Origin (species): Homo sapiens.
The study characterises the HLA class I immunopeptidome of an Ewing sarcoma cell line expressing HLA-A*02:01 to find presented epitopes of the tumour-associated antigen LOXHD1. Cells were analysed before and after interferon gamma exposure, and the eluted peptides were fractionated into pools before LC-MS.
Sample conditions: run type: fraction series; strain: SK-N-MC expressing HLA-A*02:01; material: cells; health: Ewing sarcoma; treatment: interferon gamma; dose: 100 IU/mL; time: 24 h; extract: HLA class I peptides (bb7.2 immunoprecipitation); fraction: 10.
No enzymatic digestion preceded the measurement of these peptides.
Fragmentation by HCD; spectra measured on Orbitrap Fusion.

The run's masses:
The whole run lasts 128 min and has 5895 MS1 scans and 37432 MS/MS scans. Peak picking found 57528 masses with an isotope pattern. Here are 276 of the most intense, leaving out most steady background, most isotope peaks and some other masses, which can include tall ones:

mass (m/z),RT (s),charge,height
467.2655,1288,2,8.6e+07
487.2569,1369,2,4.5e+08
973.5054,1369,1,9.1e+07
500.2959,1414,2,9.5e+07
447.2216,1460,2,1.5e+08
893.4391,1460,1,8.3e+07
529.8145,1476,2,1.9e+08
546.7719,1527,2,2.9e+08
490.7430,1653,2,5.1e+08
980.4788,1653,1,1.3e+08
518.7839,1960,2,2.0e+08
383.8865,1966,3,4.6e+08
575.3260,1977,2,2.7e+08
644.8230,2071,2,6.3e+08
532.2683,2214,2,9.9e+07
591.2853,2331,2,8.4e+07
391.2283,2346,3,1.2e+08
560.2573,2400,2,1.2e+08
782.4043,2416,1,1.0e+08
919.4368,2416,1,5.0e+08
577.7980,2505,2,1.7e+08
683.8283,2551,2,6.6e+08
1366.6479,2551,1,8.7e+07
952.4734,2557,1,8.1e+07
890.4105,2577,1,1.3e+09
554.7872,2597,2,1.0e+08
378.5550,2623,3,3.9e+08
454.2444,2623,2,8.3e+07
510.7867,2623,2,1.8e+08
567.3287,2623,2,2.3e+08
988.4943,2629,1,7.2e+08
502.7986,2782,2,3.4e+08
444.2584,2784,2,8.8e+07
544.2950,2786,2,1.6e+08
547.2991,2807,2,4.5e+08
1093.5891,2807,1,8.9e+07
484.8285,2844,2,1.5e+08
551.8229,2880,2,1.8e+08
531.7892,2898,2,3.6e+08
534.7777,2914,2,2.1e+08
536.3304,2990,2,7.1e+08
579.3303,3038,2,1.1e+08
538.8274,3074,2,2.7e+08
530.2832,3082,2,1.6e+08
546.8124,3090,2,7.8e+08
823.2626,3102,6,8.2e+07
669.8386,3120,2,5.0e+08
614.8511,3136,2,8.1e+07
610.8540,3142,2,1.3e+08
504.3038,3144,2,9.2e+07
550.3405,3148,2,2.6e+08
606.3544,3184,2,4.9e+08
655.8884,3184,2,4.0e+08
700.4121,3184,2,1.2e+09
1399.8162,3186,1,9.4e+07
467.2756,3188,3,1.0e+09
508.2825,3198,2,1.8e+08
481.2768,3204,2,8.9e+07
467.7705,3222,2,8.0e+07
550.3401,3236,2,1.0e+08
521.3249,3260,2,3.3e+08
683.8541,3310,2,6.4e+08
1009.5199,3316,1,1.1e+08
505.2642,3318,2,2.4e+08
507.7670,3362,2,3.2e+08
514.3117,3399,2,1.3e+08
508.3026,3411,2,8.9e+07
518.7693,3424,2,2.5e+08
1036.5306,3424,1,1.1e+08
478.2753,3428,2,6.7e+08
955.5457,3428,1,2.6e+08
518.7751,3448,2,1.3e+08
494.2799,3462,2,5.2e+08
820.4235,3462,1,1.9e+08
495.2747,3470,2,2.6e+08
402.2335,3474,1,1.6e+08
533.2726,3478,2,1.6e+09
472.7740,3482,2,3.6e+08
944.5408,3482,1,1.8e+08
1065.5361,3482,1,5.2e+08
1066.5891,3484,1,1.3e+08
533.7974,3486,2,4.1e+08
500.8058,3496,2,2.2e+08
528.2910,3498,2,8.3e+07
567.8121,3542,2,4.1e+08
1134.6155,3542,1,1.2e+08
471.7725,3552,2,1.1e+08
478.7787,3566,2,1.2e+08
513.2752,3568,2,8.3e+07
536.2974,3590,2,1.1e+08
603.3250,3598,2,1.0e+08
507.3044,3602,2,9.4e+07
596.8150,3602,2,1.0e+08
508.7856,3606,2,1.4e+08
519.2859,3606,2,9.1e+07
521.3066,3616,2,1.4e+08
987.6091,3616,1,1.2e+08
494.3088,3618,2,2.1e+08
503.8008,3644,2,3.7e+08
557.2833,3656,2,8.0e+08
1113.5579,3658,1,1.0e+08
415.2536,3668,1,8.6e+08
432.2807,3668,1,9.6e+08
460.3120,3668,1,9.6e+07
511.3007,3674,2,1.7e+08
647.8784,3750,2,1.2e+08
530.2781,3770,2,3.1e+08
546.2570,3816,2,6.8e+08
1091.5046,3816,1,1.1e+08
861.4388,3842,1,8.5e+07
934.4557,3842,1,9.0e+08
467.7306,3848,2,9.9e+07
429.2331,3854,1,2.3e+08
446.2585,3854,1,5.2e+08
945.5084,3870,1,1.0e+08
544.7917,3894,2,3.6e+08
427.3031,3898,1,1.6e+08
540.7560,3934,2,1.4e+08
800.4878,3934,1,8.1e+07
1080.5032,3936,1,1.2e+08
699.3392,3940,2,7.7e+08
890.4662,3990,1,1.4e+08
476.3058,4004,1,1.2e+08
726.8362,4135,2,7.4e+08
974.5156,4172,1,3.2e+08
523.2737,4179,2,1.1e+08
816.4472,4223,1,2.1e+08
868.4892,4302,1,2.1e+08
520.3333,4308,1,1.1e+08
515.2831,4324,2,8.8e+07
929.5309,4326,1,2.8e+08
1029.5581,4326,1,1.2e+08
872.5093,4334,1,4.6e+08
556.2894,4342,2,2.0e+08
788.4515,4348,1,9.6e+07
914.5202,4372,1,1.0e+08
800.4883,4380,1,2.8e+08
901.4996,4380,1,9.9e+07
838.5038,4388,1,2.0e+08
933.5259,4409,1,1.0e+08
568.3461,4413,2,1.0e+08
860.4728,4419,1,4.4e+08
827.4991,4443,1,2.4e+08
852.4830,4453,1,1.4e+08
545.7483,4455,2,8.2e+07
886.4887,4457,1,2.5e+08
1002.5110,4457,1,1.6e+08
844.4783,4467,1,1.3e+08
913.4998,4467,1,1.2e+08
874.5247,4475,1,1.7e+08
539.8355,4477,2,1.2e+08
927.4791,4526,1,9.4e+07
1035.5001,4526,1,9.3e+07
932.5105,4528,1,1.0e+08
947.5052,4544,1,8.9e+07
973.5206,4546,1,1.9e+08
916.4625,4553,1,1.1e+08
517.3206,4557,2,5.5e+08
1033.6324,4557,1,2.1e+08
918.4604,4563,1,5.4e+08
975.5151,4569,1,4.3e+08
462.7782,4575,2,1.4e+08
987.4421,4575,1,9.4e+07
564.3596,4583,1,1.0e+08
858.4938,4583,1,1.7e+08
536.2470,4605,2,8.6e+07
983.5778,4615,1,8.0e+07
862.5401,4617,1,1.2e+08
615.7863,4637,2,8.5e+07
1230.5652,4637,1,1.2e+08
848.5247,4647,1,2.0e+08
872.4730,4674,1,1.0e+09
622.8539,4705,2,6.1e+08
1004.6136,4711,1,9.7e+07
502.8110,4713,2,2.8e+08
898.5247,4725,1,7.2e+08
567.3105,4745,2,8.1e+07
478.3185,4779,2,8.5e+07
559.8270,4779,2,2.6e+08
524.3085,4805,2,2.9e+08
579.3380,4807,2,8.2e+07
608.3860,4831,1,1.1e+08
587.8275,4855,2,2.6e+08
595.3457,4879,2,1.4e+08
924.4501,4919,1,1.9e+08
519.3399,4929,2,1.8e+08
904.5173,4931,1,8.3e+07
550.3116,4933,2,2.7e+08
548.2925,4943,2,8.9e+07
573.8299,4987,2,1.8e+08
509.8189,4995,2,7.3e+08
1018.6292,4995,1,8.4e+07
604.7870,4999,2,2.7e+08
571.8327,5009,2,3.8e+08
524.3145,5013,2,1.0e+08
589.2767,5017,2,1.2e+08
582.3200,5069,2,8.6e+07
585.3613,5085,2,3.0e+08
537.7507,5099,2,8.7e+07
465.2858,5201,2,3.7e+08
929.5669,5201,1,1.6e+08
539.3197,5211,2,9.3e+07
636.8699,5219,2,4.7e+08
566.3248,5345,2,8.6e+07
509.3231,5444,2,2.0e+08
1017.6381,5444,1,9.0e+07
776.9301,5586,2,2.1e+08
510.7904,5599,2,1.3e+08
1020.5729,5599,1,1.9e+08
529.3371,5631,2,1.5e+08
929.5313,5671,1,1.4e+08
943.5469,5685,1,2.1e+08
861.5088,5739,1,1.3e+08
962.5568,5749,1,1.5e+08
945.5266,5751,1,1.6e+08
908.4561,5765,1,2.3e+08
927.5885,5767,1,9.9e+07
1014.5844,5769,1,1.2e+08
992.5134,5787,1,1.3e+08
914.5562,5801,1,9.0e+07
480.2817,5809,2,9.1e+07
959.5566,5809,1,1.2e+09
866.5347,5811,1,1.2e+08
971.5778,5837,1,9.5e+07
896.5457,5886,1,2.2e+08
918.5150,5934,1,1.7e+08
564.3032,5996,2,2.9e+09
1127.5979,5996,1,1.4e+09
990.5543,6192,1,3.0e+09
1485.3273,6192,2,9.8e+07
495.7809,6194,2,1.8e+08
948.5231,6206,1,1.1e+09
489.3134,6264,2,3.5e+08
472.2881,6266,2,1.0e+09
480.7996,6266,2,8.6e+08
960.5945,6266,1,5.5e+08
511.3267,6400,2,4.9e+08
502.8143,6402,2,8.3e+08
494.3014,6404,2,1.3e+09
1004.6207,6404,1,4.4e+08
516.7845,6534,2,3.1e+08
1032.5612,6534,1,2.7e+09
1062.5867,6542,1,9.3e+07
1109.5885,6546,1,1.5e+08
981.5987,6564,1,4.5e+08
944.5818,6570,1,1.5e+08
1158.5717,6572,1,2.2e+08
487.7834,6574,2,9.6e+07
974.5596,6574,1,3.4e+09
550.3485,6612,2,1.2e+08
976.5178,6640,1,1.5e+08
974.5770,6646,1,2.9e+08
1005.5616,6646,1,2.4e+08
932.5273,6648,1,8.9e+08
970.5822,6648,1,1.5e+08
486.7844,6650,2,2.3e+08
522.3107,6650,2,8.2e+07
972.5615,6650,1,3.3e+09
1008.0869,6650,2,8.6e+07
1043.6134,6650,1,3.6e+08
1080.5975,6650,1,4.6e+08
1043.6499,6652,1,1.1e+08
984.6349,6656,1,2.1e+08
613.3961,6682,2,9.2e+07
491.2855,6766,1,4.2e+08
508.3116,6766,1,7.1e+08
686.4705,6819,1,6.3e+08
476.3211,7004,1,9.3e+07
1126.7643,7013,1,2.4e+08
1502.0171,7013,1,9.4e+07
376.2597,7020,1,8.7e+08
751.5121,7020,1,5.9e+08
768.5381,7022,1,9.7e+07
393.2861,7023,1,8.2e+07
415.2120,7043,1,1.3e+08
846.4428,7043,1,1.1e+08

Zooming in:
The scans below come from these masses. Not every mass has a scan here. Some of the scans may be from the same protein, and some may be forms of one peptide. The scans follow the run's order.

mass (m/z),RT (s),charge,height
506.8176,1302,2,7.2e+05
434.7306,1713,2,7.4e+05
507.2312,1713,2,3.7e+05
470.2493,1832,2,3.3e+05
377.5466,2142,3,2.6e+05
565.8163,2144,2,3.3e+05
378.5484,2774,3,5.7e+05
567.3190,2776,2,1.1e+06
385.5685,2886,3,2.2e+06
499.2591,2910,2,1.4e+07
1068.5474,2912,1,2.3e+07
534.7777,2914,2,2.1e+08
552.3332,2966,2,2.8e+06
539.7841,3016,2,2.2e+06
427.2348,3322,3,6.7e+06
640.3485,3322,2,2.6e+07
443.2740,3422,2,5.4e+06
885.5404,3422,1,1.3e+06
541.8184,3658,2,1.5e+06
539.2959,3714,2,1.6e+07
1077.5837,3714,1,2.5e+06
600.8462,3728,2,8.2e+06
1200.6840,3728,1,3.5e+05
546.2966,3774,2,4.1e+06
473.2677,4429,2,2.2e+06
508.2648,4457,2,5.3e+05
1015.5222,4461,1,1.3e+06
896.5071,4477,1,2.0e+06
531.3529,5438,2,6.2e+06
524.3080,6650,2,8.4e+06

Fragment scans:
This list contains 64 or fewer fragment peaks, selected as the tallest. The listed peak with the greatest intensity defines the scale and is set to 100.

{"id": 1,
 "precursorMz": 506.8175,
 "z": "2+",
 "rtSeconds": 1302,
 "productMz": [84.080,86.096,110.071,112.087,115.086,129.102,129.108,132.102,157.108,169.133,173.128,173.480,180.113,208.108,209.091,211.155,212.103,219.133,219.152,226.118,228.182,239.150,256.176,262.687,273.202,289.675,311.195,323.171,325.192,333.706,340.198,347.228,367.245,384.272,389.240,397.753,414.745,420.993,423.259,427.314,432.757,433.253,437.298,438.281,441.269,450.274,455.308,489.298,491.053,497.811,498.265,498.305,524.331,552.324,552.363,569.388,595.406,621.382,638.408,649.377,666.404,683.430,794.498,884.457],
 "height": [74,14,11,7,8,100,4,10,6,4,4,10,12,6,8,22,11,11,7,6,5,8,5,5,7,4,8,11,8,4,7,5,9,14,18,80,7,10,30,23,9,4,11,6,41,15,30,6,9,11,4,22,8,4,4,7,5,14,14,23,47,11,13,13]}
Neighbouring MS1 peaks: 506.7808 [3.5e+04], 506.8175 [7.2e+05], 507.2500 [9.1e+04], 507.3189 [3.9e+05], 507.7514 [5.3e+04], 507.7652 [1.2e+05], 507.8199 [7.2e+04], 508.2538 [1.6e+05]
Assigned peaks: 132.102: y1 +L | 219.133: y2 +S | 347.228: y3 +K | 256.176: b2 +RV | 384.272: b3 +K | 455.308: b4 +A | 552.363: b5 +P | 666.404: b6 +N | 333.706: b6^2+ | 794.498: b7 +K | 397.753: b7^2+ | 441.269: b8^2+ +S | 239.150: b2-NH3 | 367.245: b3-NH3 | 437.298: b4-H2O | 438.281: b4-NH3 | 219.152: b4-H2O^2+ | 649.377: b6-NH3 | 325.192: b6-NH3^2+ | 389.240: b7-NH3^2+ | 432.757: b8-NH3^2+ | 228.182: a2 | 427.314: a4 | 638.408: a6 | 497.811: prec-H2O^2+ | 498.305: prec-NH3^2+ | 212.103: int. PN | 340.198: int. PNK | 84.080: immonium K-NH3 | 86.096: immonium L/I | 112.087: immonium R-NH3
Putative IDs:
#1 RVKAPNKSL	firm
Protein: U4/U6.U5 tri-snRNP-associated protein 1 (SART1, O43290)

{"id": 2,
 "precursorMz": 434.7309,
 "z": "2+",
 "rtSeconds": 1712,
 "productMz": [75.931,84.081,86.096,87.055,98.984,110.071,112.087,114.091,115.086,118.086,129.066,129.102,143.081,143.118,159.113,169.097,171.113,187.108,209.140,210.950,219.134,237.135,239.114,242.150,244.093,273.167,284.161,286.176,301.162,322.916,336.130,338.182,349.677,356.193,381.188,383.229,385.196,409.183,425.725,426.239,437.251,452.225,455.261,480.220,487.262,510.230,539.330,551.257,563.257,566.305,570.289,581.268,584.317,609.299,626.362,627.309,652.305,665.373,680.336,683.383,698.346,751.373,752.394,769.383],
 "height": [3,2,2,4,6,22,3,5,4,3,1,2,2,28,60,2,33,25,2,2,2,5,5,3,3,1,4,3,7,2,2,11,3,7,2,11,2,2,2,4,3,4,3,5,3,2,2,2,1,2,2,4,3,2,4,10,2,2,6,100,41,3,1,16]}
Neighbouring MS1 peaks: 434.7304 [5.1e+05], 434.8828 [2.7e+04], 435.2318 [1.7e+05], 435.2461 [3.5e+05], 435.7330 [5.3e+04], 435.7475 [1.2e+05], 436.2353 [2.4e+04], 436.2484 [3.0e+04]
Assigned peaks: 118.086: y1 +V | 219.134: y2 +T | 356.193: y3 +H | 455.261: y4 +V | 570.289: y5 +D | 627.309: y6 +G | 698.346: y7 +A | 349.677: y7^2+ | 769.383: y8 +A | 385.196: y8^2+ | 171.113: b2 +VA | 242.150: b3 +A | 751.373: b8 | 338.182: y3-H2O | 437.251: y4-H2O | 609.299: y6-H2O | 680.336: y7-H2O | 143.118: a2 | 425.725: prec-H2O^2+ | 244.093: int. AGD | 409.183: int. GDVH | 110.071: immonium H
Putative IDs:
#1 VAAGDVHTV	firm
Protein: Ankyrin repeat and SOCS box protein 7 (ASB7, Q9H672)
Apparently also in the isolation window: SVGSRPPAV, charge 2, m/z 435.25; its peaks: 187.108: b2 | 286.176: y3 | 383.229: y4 | 487.262: b5 | 539.330: y5 | 584.317: b6 | 626.362: y6 | 683.383: y7

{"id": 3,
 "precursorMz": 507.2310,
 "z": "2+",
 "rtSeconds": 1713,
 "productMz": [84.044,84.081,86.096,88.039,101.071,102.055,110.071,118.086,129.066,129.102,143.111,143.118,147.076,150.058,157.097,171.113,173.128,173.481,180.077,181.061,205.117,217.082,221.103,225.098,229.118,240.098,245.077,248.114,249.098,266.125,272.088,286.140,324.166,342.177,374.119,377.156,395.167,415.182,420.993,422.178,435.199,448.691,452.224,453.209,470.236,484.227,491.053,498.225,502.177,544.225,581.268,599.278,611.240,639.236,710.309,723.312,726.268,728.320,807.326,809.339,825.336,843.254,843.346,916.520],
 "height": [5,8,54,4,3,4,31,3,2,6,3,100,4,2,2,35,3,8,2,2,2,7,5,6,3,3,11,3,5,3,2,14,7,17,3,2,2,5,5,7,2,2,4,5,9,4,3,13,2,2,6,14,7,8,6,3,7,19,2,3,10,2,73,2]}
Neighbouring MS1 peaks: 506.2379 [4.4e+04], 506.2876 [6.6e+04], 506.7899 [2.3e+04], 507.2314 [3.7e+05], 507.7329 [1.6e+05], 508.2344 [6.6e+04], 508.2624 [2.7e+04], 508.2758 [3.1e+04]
Assigned peaks: 118.086: y1 +V | 205.117: y2 +S | 342.177: y3 +H | 470.236: y4 +Q | 599.278: y5 +E | 728.320: y6 +E | 843.346: y7 +D | 422.178: y7^2+ | 171.113: b2 +GL | 286.140: b3 +D | 415.182: b4 +E | 544.225: b5 +E | 809.339: b7 +QH | 448.691: b8^2+ +S | 324.166: y3-H2O | 452.224: y4-H2O | 453.209: y4-NH3 | 581.268: y5-H2O | 710.309: y6-H2O | 825.336: y7-H2O | 143.118: a2 | 498.225: prec-H2O^2+ | 217.082: int. DE-CO | 225.098: int. HS | 229.118: int. LD | 245.077: int. DE | 266.125: int. QH | 374.119: int. DEE | 377.156: int. EQH-H2O | 395.167: int. EQH | 502.177: int. DEEQ | 84.044: immonium E-H2O | 86.096: immonium L/I | 88.039: immonium D | 101.071: immonium Q | 102.055: immonium E | 110.071: immonium H
Putative IDs:
#1 GLDEEQHSV	firm
Protein: Ephrin type-B receptor 4 (EPHB4, P54760)

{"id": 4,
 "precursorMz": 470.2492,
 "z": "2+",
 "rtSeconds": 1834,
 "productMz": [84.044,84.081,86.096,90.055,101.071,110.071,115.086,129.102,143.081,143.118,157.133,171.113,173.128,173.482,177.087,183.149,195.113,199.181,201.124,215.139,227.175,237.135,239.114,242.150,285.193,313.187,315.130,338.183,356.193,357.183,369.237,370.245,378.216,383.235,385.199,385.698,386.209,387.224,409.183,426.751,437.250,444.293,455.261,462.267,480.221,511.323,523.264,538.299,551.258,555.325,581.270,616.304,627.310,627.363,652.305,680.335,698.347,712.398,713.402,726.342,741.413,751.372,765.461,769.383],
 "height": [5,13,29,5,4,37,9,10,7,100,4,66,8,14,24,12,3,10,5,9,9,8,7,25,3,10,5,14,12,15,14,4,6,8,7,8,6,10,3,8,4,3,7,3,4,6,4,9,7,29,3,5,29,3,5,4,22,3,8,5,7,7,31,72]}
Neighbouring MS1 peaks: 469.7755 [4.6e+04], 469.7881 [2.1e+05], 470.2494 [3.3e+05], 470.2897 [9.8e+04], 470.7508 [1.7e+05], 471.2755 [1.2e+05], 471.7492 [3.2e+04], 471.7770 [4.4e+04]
Relative to scan 2, the neutral mass is about 71.04 Da heavier. The peaks in common include scan 2's y3, y4, y6, y7, y8 and y8^2+. Moved by the same mass: scan 2's b2 to 242.150 (b3 here), b3 to 313.187 (b4 here).
Assigned peaks: 356.193: y3 +HTV | 455.261: y4 +V | 627.310: y6 +GD | 698.347: y7 +A | 769.383: y8 +A | 385.199: y8^2+ | 171.113: b2 +AV | 242.150: b3 +A | 313.187: b4 +A | 201.124: y2-H2O | 338.183: y3-H2O | 437.250: y4-H2O | 680.335: y7-H2O | 751.372: y8-H2O | 143.118: a2 | 285.193: a4 | 115.086: int. AA-CO | 143.081: int. AA | 237.135: int. VH | 239.114: int. HT | 315.130: int. AAGD | 409.183: int. GDVH | 110.071: immonium H
Putative IDs:
#1 AVAAGDVHTV	firm
Protein: Ankyrin repeat and SOCS box protein 7 (ASB7, Q9H672)

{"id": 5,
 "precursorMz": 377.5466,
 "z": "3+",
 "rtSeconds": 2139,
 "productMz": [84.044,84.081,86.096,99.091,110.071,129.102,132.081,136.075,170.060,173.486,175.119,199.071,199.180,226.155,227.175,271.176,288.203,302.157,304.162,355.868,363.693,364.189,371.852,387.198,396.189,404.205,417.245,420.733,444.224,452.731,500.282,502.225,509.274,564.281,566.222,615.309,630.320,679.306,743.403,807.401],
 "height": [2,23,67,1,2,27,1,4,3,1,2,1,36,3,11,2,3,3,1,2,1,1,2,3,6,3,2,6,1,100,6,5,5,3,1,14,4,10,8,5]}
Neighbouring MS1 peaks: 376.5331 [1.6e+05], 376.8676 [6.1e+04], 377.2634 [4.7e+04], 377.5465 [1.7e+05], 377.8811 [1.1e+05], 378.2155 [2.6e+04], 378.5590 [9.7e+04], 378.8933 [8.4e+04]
Assigned peaks: 288.203: y2 +RL | 417.245: y3 +E | 564.281: y4 +M(+15.99) | 679.306: y5 +D | 807.401: y6 +K | 404.205: y6^2+ | 452.731: y7^2+ +P | 302.157: y7^3+ | 509.274: y8^2+ +L | 227.175: b2 +LL | 271.176: y2-NH3 | 500.282: y4-CH4SO | 615.309: y5-CH4SO | 743.403: y6-CH4SO | 420.733: y7-CH4SO^2+ | 199.180: a2 | 226.155: int. PK | 84.044: immonium E-H2O | 84.081: immonium K-NH3 | 86.096: immonium L/I
Putative IDs:
#1 LLPKDM(+15.99)ERL	firm
Protein: Protein SON (SON, P18583)

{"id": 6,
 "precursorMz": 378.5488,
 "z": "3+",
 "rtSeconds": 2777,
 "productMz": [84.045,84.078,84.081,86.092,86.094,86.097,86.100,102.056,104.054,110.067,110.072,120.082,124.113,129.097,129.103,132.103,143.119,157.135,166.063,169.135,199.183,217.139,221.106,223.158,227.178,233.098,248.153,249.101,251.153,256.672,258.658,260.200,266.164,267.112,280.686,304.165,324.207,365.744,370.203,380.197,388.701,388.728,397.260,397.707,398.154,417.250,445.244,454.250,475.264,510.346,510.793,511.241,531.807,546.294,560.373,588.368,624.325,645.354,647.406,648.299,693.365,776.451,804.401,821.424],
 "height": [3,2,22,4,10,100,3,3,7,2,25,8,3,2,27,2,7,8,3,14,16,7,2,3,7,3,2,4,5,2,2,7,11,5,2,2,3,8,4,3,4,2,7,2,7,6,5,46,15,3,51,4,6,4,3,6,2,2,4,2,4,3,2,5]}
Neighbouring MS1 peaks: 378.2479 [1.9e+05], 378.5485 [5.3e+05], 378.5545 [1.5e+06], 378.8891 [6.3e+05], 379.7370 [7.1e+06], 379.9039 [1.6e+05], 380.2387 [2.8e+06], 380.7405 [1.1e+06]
Assigned peaks: 132.103: y1 +L | 417.250: y3 +ER | 546.294: y4 +E | 693.365: y5 +F | 821.424: y6 +Q | 475.264: y7^2+ +K | 531.807: y8^2+ +L | 804.401: y6-NH3 | 157.135: a2 | 84.045: immonium E-H2O | 84.081: immonium K-NH3 | 86.097: immonium L/I | 102.056: immonium E | 120.082: immonium F
Putative IDs:
#1 ALKQFEERL	firm
Protein: Lysosomal cobalamin transport escort protein LMBD1 (LMBRD1, Q9NUN5)
Apparently also in the isolation window: ILMEHIHKL, charge 3, m/z 378.55; its peaks: 227.178: b2 | 260.200: y2 | 397.260: y3 | 510.346: y4 | 624.325: b5 | 647.406: y5 | 776.451: y6

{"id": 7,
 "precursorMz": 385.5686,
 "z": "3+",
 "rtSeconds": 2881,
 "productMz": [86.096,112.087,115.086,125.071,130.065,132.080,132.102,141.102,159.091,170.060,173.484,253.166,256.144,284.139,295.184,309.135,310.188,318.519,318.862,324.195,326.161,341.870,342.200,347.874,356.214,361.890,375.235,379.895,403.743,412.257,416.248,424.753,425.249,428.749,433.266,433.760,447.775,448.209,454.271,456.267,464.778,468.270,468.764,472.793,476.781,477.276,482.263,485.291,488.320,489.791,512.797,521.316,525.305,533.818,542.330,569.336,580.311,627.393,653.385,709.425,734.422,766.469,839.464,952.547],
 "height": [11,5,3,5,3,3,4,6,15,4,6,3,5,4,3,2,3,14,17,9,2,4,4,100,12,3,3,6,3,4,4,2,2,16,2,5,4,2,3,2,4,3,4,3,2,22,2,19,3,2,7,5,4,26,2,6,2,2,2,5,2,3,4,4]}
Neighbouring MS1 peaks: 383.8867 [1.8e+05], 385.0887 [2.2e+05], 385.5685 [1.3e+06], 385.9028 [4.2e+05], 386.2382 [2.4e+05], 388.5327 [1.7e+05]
Assigned peaks: 132.102: y1 +L | 375.235: y3 +RS | 488.320: y4 +L | 542.330: y8^2+ | 361.890: y8^3+ | 256.144: b4^2+ | 627.393: y5-NH3 | 485.291: y7-NH3^2+ | 533.818: y8-NH3^2+ | 141.102: a2 | 379.895: prec-NH3^3+ | 709.425: int. PWRRL | 86.096: immonium L/I | 112.087: immonium R-NH3 | 159.091: immonium W
Putative IDs:
#1 APWRRLRSL	good
Protein: Glutamate receptor ionotropic, kainate 3 (GRIK3, Q13003)

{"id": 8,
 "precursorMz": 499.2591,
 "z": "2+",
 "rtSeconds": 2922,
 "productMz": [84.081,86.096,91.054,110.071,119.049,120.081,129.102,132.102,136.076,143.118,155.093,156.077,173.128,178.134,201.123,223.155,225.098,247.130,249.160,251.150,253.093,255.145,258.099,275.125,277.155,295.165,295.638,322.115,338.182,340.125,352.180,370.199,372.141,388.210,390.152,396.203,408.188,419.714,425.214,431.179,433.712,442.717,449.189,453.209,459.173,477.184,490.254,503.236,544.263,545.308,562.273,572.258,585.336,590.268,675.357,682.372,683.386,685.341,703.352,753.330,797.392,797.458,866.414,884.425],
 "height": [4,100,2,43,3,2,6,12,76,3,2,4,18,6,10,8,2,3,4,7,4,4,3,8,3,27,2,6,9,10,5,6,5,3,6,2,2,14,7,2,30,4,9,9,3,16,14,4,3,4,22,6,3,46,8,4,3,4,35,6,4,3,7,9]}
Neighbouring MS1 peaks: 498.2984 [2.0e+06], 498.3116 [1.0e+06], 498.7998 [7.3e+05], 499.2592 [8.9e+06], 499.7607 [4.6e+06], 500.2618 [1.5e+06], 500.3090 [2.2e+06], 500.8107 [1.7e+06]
Assigned peaks: 132.102: y1 +L | 295.165: y2 +Y | 545.308: y4 +HI | 682.372: y5 +H | 797.392: y6 +D | 884.425: y7 +S | 442.717: y7^2+ | 201.123: b2 +LS | 453.209: b4 +DH | 590.268: b5 +H | 295.638: b5^2+ | 703.352: b6 +I | 352.180: b6^2+ | 866.414: b7 +Y | 433.712: b7^2+ | 277.155: y2-H2O | 572.258: b5-H2O | 685.341: b6-H2O | 173.128: a2 | 425.214: a4 | 562.273: a5 | 675.357: a6 | 490.254: prec-H2O^2+ | 223.155: int. HI-CO | 225.098: int. DH-CO | 247.130: int. HH-CO | 251.150: int. HI | 253.093: int. DH | 275.125: int. HH | 322.115: int. SDH-H2O | 340.125: int. SDH | 388.210: int. HHI | 390.152: int. DHH | 477.184: int. SDHH | 503.236: int. DHHI | 86.096: immonium L/I | 110.071: immonium H | 136.076: immonium Y
Putative IDs:
#1 LSDHHIYL	firm
Protein: Fructose-bisphosphate aldolase A (ALDOA, P04075)

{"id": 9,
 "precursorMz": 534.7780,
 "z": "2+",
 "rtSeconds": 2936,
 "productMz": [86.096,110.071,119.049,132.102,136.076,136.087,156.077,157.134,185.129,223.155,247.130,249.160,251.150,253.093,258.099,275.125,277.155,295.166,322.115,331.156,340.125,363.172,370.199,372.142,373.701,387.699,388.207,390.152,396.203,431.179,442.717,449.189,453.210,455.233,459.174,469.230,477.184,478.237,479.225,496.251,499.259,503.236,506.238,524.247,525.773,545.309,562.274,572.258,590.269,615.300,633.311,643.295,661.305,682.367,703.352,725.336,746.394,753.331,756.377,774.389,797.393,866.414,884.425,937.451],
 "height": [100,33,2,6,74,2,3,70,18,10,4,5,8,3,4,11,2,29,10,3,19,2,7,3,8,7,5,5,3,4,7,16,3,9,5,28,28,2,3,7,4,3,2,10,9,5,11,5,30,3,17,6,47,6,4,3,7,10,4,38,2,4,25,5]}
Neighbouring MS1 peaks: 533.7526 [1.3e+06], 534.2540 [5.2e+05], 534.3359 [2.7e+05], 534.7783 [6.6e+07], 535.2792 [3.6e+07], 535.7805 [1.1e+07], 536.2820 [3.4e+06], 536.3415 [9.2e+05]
Compared with scan 8, this peptide measures about 71.04 Da heavier. The peaks in common include that scan's y1, y2, y4, y5, y6, y7 and y7^2+. Moved by the same mass, divided by the ion's charge: scan 8's b4 to 524.247 (b5 here), b5 to 661.305 (b6 here), b5^2+ to 331.156 (b6^2+ here), b6 to 774.389 (b7 here), b6^2+ to 387.699 (b7^2+ here).
Assigned peaks: 132.102: y1 +L | 295.166: y2 +Y | 545.309: y4 +HI | 682.367: y5 +H | 797.393: y6 +D | 884.425: y7 +S | 442.717: y7^2+ | 499.259: y8^2+ +L | 185.129: b2 +AL | 524.247: b5 +SDH | 661.305: b6 +H | 331.156: b6^2+ | 774.389: b7 +I | 387.699: b7^2+ | 937.451: b8 +Y | 469.230: b8^2+ | 277.155: y2-H2O | 866.414: y7-H2O | 506.238: b5-H2O | 643.295: b6-H2O | 756.377: b7-H2O | 157.134: a2 | 496.251: a5 | 633.311: a6 | 746.394: a7 | 525.773: prec-H2O^2+ | 223.155: int. HI-CO | 247.130: int. HH-CO | 251.150: int. HI | 253.093: int. DH | 275.125: int. HH | 322.115: int. SDH-H2O | 340.125: int. SDH | 388.207: int. HHI | 390.152: int. DHH | 453.210: int. LSDH | 477.184: int. SDHH | 503.236: int. DHHI | 86.096: immonium L/I | 110.071: immonium H | 136.076: immonium Y
Putative IDs:
#1 ALSDHHIYL	firm
Protein: Fructose-bisphosphate aldolase A (ALDOA, P04075)

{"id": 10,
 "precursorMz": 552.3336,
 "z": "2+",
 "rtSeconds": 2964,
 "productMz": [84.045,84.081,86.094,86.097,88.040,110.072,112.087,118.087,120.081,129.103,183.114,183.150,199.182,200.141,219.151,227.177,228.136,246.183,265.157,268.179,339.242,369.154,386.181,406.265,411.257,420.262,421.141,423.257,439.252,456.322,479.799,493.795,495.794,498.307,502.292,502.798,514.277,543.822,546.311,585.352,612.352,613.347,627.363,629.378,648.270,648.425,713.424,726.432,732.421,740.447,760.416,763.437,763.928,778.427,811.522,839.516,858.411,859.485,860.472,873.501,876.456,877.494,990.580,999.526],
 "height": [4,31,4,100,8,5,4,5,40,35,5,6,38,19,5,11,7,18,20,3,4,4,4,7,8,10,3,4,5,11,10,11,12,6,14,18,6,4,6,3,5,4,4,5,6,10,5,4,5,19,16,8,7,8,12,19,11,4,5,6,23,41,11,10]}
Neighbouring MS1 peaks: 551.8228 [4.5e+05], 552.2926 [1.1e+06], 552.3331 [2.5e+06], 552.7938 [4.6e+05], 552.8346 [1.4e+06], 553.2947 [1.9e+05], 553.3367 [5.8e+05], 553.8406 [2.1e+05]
Assigned peaks: 118.087: y1 +V | 265.157: y2 +F | 648.425: y5 +RKV | 877.494: y7 +ND | 439.252: y7^2+ | 990.580: y8 +L | 495.794: y8^2+ | 227.177: b2 +LL | 612.352: b5 +NDR | 740.447: b6 +K | 839.516: b7 +V | 420.262: b7^2+ | 493.795: b8^2+ +F | 859.485: y7-H2O | 860.472: y7-NH3 | 411.257: b7-H2O^2+ | 199.182: a2 | 811.522: a7 | 543.822: prec-NH3^2+ | 200.141: int. LN-CO | 228.136: int. LN | 386.181: int. NDR | 514.277: int. NDRK | 84.081: immonium K-NH3 | 86.097: immonium L/I | 88.040: immonium D | 112.087: immonium R-NH3 | 120.081: immonium F
Putative IDs:
#1 LLNDRKVFV	firm
Protein: Polyadenylate-binding protein 1 (PABPC1, P11940) (or a close relative)

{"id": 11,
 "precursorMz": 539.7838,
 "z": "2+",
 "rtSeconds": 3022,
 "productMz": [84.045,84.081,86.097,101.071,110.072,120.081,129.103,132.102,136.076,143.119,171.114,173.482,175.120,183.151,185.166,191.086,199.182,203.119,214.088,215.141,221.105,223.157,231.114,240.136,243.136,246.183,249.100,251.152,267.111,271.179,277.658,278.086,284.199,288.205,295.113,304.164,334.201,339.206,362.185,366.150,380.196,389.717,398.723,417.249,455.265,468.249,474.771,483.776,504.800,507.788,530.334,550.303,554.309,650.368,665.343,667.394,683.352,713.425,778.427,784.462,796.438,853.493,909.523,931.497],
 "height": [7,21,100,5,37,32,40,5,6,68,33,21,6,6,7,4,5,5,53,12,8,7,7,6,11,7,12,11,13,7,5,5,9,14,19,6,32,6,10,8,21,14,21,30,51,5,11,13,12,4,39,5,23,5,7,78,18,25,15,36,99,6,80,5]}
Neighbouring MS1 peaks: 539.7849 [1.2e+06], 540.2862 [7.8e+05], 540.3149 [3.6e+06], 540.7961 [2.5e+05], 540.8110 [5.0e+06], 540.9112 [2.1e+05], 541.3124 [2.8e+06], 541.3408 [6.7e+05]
Assigned peaks: 246.183: y2 +KV | 713.425: y6 | 784.462: y7 +A | 931.497: y8 +M(+15.99) | 295.113: b2 +FM(+15.99) | 366.150: b3 +A | 231.114: b2-CH4SO | 507.788: prec-CH4SO^2+ | 84.045: immonium E-H2O | 84.081: immonium K-NH3 | 86.097: immonium L/I | 101.071: immonium Q | 120.081: immonium F
Putative IDs:
#1 FM(+15.99)APLQEKV	firm
Protein: Adiponectin receptor protein 1 (ADIPOR1, Q96A54)
Apparently also in the isolation window: AVIEHLERL, charge 2, m/z 540.31; its peaks: 132.102: y1 | 171.114: b2 | 284.199: b3 | 288.205: y2 | 417.249: y3 | 530.334: y4 | 550.303: b5 | 667.394: y5 | 796.438: y6 | 909.523: y7

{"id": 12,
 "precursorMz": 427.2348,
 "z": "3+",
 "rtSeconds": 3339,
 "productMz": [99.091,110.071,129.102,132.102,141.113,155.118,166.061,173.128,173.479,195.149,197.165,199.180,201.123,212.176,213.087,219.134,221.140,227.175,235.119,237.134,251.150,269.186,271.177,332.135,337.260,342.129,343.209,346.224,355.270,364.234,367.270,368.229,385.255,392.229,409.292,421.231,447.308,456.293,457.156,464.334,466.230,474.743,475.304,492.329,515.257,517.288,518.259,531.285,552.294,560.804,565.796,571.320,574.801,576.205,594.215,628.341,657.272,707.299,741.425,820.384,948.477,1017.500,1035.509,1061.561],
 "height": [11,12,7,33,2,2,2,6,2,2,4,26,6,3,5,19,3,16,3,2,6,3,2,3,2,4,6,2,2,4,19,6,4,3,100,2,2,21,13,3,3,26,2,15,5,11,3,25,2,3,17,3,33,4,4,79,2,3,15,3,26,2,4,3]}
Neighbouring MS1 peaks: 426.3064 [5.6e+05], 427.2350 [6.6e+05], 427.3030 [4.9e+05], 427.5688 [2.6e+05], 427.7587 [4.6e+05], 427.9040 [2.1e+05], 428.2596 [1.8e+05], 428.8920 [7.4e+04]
Assigned peaks: 132.102: y1 +L | 219.134: y2 +S | 355.270: b3 +KLI | 492.329: b4 +H | 948.477: b8 | 474.743: b8^2+ | 1061.561: b9 +I | 531.285: b9^2+ | 574.801: b10^2+ +S | 201.123: y2-H2O | 337.260: b3-H2O | 475.304: b4-NH3 | 466.230: b8-NH3^2+ | 565.796: b10-H2O^2+ | 464.334: a4 | 421.231: prec-H2O^3+ | 342.129: int. PDE | 364.234: int. LIH | 457.156: int. PDED | 657.272: int. PDEDIS | 110.071: immonium H
Putative IDs:
#1 KLIHPDEDISL	firm
Protein: BUB3-interacting and GLEBS motif-containing protein ZNF207 (ZNF207, O43670)

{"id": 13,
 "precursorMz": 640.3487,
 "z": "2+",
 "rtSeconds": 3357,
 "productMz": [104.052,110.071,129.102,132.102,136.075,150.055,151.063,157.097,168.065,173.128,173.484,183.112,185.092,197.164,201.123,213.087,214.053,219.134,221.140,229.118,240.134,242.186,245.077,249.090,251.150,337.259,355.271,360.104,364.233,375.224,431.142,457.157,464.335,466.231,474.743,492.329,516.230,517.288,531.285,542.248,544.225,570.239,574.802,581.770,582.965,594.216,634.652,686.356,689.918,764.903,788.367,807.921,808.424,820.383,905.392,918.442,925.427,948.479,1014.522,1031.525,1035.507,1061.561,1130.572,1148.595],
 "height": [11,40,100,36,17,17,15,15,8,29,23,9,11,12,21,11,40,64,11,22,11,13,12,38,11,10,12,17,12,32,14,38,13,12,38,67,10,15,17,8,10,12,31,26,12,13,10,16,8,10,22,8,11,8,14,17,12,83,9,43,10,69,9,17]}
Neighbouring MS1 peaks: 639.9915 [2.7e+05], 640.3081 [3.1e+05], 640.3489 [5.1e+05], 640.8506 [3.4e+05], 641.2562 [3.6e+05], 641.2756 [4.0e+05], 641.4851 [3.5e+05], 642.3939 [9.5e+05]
Same neutral mass as scan 12, in a different charge state and at about the same time. Shared peaks include scan 12's b4, b8, b8^2+, b9, b9^2+, b10^2+, y1 and y2.
Assigned peaks: 132.102: y1 +L | 219.134: y2 +S | 788.367: y7 | 925.427: y8 +H | 242.186: b2 +KL | 355.271: b3 +I | 492.329: b4 +H | 948.479: b8 | 474.743: b8^2+ | 1061.561: b9 +I | 531.285: b9^2+ | 1148.595: b10 +S | 574.802: b10^2+ | 201.123: y2-H2O | 337.259: b3-H2O | 466.231: b8-NH3^2+ | 464.335: a4 | 185.092: int. PD-CO | 213.087: int. PD | 229.118: int. DI | 245.077: int. DE | 251.150: int. IH | 360.104: int. DED | 364.233: int. LIH | 457.157: int. PDED | 570.239: int. PDEDI | 110.071: immonium H
Putative IDs:
#1 KLIHPDEDISL	firm
Protein: BUB3-interacting and GLEBS motif-containing protein ZNF207 (ZNF207, O43670)

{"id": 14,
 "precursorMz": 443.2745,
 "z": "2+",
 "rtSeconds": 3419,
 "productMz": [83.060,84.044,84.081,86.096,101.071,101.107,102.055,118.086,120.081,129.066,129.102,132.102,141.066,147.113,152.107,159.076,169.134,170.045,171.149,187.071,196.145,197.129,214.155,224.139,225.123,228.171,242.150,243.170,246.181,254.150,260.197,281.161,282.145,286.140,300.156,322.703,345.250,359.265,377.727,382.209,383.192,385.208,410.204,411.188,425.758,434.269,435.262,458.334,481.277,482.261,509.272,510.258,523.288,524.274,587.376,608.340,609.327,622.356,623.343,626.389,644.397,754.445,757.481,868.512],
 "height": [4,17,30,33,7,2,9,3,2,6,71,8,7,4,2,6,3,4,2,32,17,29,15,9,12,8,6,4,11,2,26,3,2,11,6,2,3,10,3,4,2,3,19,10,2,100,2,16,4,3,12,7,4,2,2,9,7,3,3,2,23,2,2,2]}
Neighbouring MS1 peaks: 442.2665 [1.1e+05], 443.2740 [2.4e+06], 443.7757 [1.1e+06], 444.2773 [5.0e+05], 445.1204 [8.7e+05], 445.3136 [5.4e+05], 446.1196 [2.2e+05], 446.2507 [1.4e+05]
Assigned peaks: 132.102: y1 +L | 260.197: y2 +K | 359.265: y3 +V | 458.334: y4 +V | 587.376: y5 +E | 644.397: y6 +G | 322.703: y6^2+ | 757.481: y7 +L | 242.150: b2 +QL | 754.445: b7 | 377.727: b7^2+ | 243.170: y2-NH3 | 626.389: y6-H2O | 224.139: b2-H2O | 225.123: b2-NH3 | 281.161: b3-H2O | 282.145: b3-NH3 | 410.204: b4-H2O | 411.188: b4-NH3 | 509.272: b5-H2O | 510.258: b5-NH3 | 608.340: b6-H2O | 609.327: b6-NH3 | 101.071: a1 | 214.155: a2 | 434.269: prec-H2O^2+ | 159.076: int. GE-CO | 187.071: int. GE | 228.171: int. VK | 286.140: int. GEV | 300.156: int. LGE | 385.208: int. GEVV | 84.044: immonium E-H2O | 84.081: immonium K-NH3 | 86.096: immonium L/I | 101.107: immonium K | 102.055: immonium E
Putative IDs:
#1 QLGEVVKL	firm
Protein: TATA-binding protein-associated factor 172 (BTAF1, O14981)

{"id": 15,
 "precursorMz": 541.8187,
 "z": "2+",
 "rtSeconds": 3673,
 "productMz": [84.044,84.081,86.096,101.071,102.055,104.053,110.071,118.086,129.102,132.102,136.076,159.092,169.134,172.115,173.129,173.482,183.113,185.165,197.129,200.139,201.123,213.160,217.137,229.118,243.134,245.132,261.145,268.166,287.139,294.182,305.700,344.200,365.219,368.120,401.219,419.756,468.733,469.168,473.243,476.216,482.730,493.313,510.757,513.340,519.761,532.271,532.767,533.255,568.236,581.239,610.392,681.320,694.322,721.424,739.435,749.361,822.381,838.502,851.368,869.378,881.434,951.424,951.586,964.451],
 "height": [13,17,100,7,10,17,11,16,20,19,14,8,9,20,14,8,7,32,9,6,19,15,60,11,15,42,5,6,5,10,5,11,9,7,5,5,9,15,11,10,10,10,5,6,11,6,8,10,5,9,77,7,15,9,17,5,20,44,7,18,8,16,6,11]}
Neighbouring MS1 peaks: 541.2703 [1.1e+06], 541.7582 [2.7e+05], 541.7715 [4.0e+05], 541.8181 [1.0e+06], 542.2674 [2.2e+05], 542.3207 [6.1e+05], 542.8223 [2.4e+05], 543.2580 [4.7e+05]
Assigned peaks: 118.086: y1 +V | 513.340: y5 | 610.392: y6 +P | 305.700: y6^2+ | 739.435: y7 +E | 838.502: y8 +V | 419.756: y8^2+ | 951.586: y9 +L | 245.132: b2 +ML | 344.200: b3 +V | 473.243: b4 +E | 721.424: y7-H2O | 217.137: a2 | 169.134: int. PV-CO | 197.129: int. PV | 200.139: int. AK | 201.123: int. VE-CO | 229.118: int. VE | 268.166: int. PVA | 294.182: int. PPV | 365.219: int. PPVA | 493.313: int. PPVAK | 84.044: immonium E-H2O | 84.081: immonium K-NH3 | 86.096: immonium L/I | 102.055: immonium E | 104.053: immonium M
Putative IDs:
#1 MLVEPPVAKV	firm
Protein: Protein SON (SON, P18583)
Apparently also in the isolation window: IVDDHTPWV, charge 2, m/z 541.27; its peaks: 213.160: b2 | 401.219: y3 | 681.320: b6 | 869.378: y7 | 964.451: b8

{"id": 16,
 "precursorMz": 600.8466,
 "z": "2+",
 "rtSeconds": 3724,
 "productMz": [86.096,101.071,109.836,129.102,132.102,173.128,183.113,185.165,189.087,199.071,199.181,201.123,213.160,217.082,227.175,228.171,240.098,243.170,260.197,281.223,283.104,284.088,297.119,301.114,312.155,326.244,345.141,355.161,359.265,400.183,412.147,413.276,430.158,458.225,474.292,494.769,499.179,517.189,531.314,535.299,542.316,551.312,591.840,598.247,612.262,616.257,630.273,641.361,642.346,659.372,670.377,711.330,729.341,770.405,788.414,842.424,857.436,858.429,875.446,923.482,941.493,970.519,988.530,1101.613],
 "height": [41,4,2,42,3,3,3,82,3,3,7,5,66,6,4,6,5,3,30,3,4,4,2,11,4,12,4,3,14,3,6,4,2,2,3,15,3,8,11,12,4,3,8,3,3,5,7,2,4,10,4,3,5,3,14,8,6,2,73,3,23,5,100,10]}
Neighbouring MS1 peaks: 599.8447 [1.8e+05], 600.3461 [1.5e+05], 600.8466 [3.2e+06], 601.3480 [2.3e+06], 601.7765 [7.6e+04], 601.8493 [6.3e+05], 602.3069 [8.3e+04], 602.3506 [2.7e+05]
Assigned peaks: 132.102: y1 +L | 260.197: y2 +K | 359.265: y3 +V | 474.292: y4 +D | 531.314: y5 +G | 659.372: y6 +Q | 788.414: y7 +E | 875.446: y8 +S | 988.530: y9 +L | 494.769: y9^2+ | 1101.613: y10 +L | 551.312: y10^2+ | 213.160: b2 +VL | 326.244: b3 +L | 413.276: b4 +S | 542.316: b5 +E | 670.377: b6 +Q | 842.424: b8 +GD | 941.493: b9 +V | 535.299: b10^2+ +K | 243.170: y2-NH3 | 641.361: y6-H2O | 642.346: y6-NH3 | 770.405: y7-H2O | 857.436: y8-H2O | 970.519: y9-H2O | 923.482: b9-H2O | 185.165: a2 | 591.840: prec-H2O^2+ | 173.128: int. LS-CO | 183.113: int. LS-H2O | 189.087: int. SE-CO | 199.071: int. SE-H2O | 199.181: int. LL-CO | 201.123: int. LS | 217.082: int. SE | 227.175: int. LL | 228.171: int. VK | 301.114: int. QGD | 345.141: int. SEQ | 400.183: int. QGDV | 430.158: int. EQGD | 458.225: int. LSEQ | 86.096: immonium L/I | 101.071: immonium Q
Putative IDs:
#1 VLLSEQGDVKL	firm
Protein: Serine/threonine-protein kinase 25 (STK25, O00506) (or a close relative)

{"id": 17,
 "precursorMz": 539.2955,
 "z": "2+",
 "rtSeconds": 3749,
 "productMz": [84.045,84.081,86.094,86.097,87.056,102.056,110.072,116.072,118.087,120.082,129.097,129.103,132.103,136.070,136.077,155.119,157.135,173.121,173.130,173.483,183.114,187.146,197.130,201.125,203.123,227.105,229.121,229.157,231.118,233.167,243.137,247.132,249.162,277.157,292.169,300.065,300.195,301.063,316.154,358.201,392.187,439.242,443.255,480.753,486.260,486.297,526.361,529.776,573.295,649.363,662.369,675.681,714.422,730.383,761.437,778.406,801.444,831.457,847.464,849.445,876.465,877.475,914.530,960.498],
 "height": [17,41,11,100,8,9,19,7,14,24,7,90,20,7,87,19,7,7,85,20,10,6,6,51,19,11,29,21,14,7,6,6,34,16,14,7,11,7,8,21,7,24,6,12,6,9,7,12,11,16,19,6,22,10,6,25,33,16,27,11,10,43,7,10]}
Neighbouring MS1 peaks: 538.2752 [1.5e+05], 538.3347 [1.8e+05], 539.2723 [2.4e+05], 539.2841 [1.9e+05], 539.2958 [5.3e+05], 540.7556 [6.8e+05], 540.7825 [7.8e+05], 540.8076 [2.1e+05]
Assigned peaks: 132.103: y1 +L | 358.201: y3 +PE | 486.297: y4 +K | 649.363: y5 +Y | 778.406: y6 +E | 877.475: y7 +V | 439.242: y7^2+ | 201.125: b2 +SL | 300.195: b3 +V | 243.137: y2-H2O | 183.114: b2-H2O | 173.130: a2 | 227.105: int. PE | 229.121: int. VE | 292.169: int. YK | 392.187: int. VEY | 84.045: immonium E-H2O | 84.081: immonium K-NH3 | 86.097: immonium L/I | 102.056: immonium E | 136.077: immonium Y
Putative IDs:
#1 SLVEYKPEL	good
Protein: Structural maintenance of chromosomes protein 2 (SMC2, O95347)
Apparently also in the isolation window: VMFKEPVEV, charge 2, m/z 539.29; its peaks: 118.087: y1 | 231.118: b2 | 247.132: y2 | 443.255: y4 | 831.457: b7 | 847.464: y7 | 960.498: b8

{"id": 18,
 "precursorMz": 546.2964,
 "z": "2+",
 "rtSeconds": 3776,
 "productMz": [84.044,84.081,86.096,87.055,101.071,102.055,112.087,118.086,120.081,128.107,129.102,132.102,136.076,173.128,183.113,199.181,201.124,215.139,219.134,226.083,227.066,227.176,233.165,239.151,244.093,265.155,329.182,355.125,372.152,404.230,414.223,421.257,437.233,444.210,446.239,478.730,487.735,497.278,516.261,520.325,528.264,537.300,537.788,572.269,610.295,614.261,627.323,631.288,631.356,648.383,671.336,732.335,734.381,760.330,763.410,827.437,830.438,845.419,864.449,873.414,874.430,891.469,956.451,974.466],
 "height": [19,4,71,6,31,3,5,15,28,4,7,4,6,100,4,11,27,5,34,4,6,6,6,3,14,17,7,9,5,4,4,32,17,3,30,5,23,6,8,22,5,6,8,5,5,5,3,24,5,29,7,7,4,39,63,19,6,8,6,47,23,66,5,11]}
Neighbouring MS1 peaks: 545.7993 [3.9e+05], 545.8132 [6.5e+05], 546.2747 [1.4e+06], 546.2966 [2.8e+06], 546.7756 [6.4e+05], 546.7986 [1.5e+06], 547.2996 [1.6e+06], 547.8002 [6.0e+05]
Assigned peaks: 118.086: y1 +V | 265.155: y2 +F | 421.257: y3 +R | 520.325: y4 +V | 648.383: y5 +Q | 763.410: y6 +D | 891.469: y7 +Q | 446.239: y7^2+ | 201.124: b2 +SL | 329.182: b3 +Q | 444.210: b4 +D | 572.269: b5 +Q | 671.336: b6 +V | 827.437: b7 +R | 414.223: b7^2+ | 404.230: y3-NH3 | 631.356: y5-NH3 | 437.233: y7-H2O^2+ | 183.113: b2-H2O | 173.128: a2 | 537.788: prec-NH3^2+ | 244.093: int. QD | 372.152: int. QDQ | 84.044: immonium Q-NH3 | 86.096: immonium L/I | 101.071: immonium Q | 112.087: immonium R-NH3 | 120.081: immonium F
Putative IDs:
#1 SLQDQVRFV	firm
Protein: Heparan sulfate 2-O-sulfotransferase 1 (HS2ST1, Q7LGA3)

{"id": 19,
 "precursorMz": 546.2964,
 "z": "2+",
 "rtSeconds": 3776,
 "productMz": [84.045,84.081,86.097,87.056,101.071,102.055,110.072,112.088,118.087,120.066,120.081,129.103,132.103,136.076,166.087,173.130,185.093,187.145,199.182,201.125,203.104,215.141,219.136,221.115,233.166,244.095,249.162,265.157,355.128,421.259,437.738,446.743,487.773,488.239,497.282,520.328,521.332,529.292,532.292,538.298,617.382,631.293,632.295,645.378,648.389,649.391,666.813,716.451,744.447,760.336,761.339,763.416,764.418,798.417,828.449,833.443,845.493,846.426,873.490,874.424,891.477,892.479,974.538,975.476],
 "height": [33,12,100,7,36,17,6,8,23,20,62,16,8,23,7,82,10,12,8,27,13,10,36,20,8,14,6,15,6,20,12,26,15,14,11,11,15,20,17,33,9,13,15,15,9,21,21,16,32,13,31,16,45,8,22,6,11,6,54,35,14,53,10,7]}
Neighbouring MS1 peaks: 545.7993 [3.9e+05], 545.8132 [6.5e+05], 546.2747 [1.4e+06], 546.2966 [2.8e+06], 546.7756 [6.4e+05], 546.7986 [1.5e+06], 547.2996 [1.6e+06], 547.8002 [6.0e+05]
Same precursor as scan 18 and at about the same time. Shared peaks include scan 18's b2, y1, y2, y3, y4, y5, y6 and y7.
Assigned peaks: 118.087: y1 +V | 265.157: y2 +F | 421.259: y3 +R | 520.328: y4 +V | 648.389: y5 +Q | 763.416: y6 +D | 891.477: y7 +Q | 201.125: b2 +SL | 173.130: a2 | 84.045: immonium Q-NH3 | 86.097: immonium L/I | 101.071: immonium Q | 112.088: immonium R-NH3 | 120.081: immonium F
Putative IDs:
#1 SLQDQVRFV	firm
Protein: Heparan sulfate 2-O-sulfotransferase 1 (HS2ST1, Q7LGA3)

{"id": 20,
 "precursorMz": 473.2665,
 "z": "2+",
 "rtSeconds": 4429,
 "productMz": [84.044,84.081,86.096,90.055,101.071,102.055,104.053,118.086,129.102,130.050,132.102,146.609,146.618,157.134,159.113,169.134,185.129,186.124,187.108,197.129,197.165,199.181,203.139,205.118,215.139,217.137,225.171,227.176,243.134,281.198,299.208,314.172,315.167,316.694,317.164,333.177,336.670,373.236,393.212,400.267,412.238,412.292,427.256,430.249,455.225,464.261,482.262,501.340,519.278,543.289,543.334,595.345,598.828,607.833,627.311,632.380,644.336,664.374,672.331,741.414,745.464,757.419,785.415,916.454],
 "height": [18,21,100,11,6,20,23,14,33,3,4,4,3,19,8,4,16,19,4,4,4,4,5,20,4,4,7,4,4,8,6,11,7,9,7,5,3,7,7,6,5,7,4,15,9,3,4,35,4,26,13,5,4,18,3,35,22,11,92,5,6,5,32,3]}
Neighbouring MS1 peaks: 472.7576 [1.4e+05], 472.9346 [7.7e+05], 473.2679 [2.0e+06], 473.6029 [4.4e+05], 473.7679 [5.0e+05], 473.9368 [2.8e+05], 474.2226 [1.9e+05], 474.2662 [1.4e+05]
Assigned peaks: 118.086: y1 +V | 205.118: y2 +S | 333.177: y3 +Q | 519.278: y5 +SV | 185.129: b2 +AL | 314.172: b3 +E | 427.256: b4 +I | 741.414: b7 +SVQ | 187.108: y2-H2O | 315.167: y3-H2O | 595.345: b6-H2O | 157.134: a2 | 464.261: prec-H2O^2+ | 84.044: immonium E-H2O | 86.096: immonium L/I | 101.071: immonium Q | 102.055: immonium E
Putative IDs:
#1 ALEISVQSV	firm
Protein: Protein SON (SON, P18583)

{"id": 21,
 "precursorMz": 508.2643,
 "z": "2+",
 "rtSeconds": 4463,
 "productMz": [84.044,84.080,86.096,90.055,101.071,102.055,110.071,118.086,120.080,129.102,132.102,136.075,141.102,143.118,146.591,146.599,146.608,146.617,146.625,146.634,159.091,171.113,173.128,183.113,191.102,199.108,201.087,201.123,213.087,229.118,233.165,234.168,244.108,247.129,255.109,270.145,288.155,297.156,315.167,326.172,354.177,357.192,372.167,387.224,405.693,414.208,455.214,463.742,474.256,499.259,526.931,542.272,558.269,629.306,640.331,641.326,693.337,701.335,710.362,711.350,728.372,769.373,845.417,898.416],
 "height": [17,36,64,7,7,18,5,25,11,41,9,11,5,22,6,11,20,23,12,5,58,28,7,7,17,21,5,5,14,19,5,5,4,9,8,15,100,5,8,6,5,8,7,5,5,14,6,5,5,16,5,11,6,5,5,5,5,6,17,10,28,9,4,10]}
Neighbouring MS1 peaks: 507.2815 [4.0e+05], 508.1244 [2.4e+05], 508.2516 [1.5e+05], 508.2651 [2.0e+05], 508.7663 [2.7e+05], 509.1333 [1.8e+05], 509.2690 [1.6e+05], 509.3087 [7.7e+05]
Assigned peaks: 90.055: y1 +A | 191.102: y2 +T | 288.155: y3 +P | 387.224: y4 +V | 474.256: y5 +S | 845.417: y8 +WGQ | 171.113: b2 +GL | 357.192: b3 +W | 542.272: b5 +GQ | 629.306: b6 +S | 728.372: b7 +V | 270.145: y3-H2O | 641.326: y7-H2O | 710.362: b7-H2O | 711.350: b7-NH3 | 143.118: a2 | 499.259: prec-H2O^2+ | 199.108: int. PT | 244.108: int. WG | 297.156: int. QSV-H2O | 315.167: int. QSV | 372.167: int. WGQ | 84.044: immonium Q-NH3 | 86.096: immonium L/I | 101.071: immonium Q | 159.091: immonium W
Putative IDs:
#1 GLWGQSVPTA	firm
Protein: Tumor necrosis factor receptor superfamily member 10D (TNFRSF10D, Q9UBN6)

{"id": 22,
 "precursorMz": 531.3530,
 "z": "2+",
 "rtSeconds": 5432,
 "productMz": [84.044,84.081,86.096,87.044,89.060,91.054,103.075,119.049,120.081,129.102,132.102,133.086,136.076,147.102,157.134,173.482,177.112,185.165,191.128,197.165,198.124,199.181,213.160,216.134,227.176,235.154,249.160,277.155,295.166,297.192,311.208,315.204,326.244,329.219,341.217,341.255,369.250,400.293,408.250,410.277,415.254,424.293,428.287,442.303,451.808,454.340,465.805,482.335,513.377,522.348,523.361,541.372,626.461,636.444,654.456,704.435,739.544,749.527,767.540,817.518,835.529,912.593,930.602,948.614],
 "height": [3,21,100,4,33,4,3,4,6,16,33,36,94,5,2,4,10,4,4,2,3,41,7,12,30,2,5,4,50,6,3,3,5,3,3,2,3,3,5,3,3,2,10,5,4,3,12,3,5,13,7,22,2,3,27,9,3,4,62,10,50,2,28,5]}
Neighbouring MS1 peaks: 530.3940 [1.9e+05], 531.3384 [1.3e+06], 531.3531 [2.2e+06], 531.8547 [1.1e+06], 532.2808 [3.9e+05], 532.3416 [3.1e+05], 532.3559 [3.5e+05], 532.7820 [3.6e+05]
Assigned peaks: 132.102: y1 +L | 295.166: y2 +Y | 408.250: y3 +I | 835.529: y7 | 948.614: y8 +L | 227.176: b2 +LL | 442.303: b4 +SK | 541.372: b5 +V | 654.456: b6 +L | 767.540: b7 +I | 930.602: b8 +Y | 465.805: b8^2+ | 277.155: y2-H2O | 817.518: y7-H2O | 424.293: b4-H2O | 523.361: b5-H2O | 636.444: b6-H2O | 749.527: b7-H2O | 912.593: b8-H2O | 199.181: a2 | 513.377: a5 | 626.461: a6 | 739.544: a7 | 522.348: prec-H2O^2+ | 185.165: int. VL-CO | 198.124: int. SK-H2O | 213.160: int. VL | 216.134: int. SK | 297.192: int. SKV-H2O | 311.208: int. LSK-H2O | 315.204: int. SKV | 326.244: int. VLI | 329.219: int. LSK | 341.255: int. KVL | 428.287: int. LSKV | 454.340: int. KVLI | 84.081: immonium K-NH3 | 86.096: immonium L/I | 136.076: immonium Y
Putative IDs:
#1 LLSKVLIYL	firm
Protein: TATA-binding protein-associated factor 172 (BTAF1, O14981)

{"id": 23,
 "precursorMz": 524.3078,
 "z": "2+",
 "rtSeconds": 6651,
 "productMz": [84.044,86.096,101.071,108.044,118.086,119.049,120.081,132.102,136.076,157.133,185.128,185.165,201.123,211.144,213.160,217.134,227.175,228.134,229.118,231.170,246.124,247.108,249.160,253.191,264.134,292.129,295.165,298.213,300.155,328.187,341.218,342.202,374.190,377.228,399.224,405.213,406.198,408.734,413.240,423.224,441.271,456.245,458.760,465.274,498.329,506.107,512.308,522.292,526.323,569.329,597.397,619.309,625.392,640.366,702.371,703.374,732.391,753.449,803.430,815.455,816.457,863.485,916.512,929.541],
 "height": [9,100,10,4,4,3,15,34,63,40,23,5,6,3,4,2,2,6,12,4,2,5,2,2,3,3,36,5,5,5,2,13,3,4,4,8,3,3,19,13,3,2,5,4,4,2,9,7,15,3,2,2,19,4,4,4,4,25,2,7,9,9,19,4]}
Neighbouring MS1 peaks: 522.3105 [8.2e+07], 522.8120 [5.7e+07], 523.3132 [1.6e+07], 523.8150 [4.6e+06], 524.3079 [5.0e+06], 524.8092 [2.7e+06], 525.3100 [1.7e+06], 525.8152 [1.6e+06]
Assigned peaks: 132.102: y1 +L | 295.165: y2 +Y | 423.224: y3 +Q | 522.292: y4 +V | 863.485: y7 +LDL | 185.128: b2 +AI | 298.213: b3 +L | 413.240: b4 +D | 526.323: b5 +L | 625.392: b6 +V | 753.449: b7 +Q | 916.512: b8 +Y | 405.213: y3-H2O | 406.198: y3-NH3 | 732.391: y6-H2O | 157.133: a2 | 498.329: a5 | 597.397: a6 | 185.165: int. LV-CO | 201.123: int. LD-CO | 213.160: int. LV | 227.175: int. IL | 228.134: int. VQ | 229.118: int. LD | 264.134: int. QY-CO | 292.129: int. QY | 328.187: int. DLV | 341.218: int. LVQ | 342.202: int. ILD | 441.271: int. LDLV | 456.245: int. DLVQ | 84.044: immonium Q-NH3 | 86.096: immonium L/I | 101.071: immonium Q | 136.076: immonium Y
Putative IDs:
#1 AILDLVQYL	firm
Protein: Glutamate receptor ionotropic, kainate 3 (GRIK3, Q13003)

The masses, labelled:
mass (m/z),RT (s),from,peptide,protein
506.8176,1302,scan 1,RVKAPNKSL,SART1
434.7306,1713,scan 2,VAAGDVHTV,ASB7
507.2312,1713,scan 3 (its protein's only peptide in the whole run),GLDEEQHSV,EPHB4 (rests on one peptide)
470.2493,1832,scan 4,AVAAGDVHTV,ASB7
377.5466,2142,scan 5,LLPKDM(+15.99)ERL,SON
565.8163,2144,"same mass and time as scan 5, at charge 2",LLPKDM(+15.99)ERL,SON
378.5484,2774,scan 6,ALKQFEERL,LMBRD1
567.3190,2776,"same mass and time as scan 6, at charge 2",ALKQFEERL,LMBRD1
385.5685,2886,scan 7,APWRRLRSL,GRIK3
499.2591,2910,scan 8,LSDHHIYL,ALDOA
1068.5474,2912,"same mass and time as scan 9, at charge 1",ALSDHHIYL,ALDOA
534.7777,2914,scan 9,ALSDHHIYL,ALDOA
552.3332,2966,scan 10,LLNDRKVFV,PABPC1 (or a close relative)
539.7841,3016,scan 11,FM(+15.99)APLQEKV,ADIPOR1
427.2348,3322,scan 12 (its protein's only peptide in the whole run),KLIHPDEDISL,ZNF207 (rests on one peptide)
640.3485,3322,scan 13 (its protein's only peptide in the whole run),KLIHPDEDISL,ZNF207 (rests on one peptide)
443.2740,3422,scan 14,QLGEVVKL,BTAF1
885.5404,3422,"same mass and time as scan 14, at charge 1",QLGEVVKL,BTAF1
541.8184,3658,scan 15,MLVEPPVAKV,SON
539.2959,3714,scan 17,SLVEYKPEL,SMC2
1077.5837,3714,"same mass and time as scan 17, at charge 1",SLVEYKPEL,SMC2
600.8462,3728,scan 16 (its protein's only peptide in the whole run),VLLSEQGDVKL,STK25 (or a close relative) (rests on one peptide)
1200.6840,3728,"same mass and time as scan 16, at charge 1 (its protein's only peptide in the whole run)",VLLSEQGDVKL,STK25 (or a close relative) (rests on one peptide)
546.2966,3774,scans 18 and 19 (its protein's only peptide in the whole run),SLQDQVRFV,HS2ST1 (rests on one peptide)
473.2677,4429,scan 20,ALEISVQSV,SON
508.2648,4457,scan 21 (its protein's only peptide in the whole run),GLWGQSVPTA,TNFRSF10D (rests on one peptide)
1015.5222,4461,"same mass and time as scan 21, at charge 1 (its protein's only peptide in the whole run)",GLWGQSVPTA,TNFRSF10D (rests on one peptide)
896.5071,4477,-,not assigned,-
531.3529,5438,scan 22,LLSKVLIYL,BTAF1
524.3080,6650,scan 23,AILDLVQYL,GRIK3

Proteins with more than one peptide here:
- Scans 2 and 4: 2 peptides of Ankyrin repeat and SOCS box protein 7 (ASB7, Q9H672). These scans cover residues 21-30 of its 318 residues.
- Scans 5, 15 and 20: 3 peptides of Protein SON (SON, P18583). These scans cover residues 290-299, 650-658 and 1737-1745 of its 2426 residues.
- Scans 7 and 23: 2 peptides of Glutamate receptor ionotropic, kainate 3 (GRIK3, Q13003). These scans cover residues 3-11 and 162-170 of its 919 residues.
- Scans 8 and 9: 2 peptides of Fructose-bisphosphate aldolase A (ALDOA, P04075). These scans cover residues 216-224 of its 364 residues.
- Scans 14 and 22: 2 peptides of TATA-binding protein-associated factor 172 (BTAF1, O14981). These scans cover residues 28-35 and 43-51 of its 1849 residues.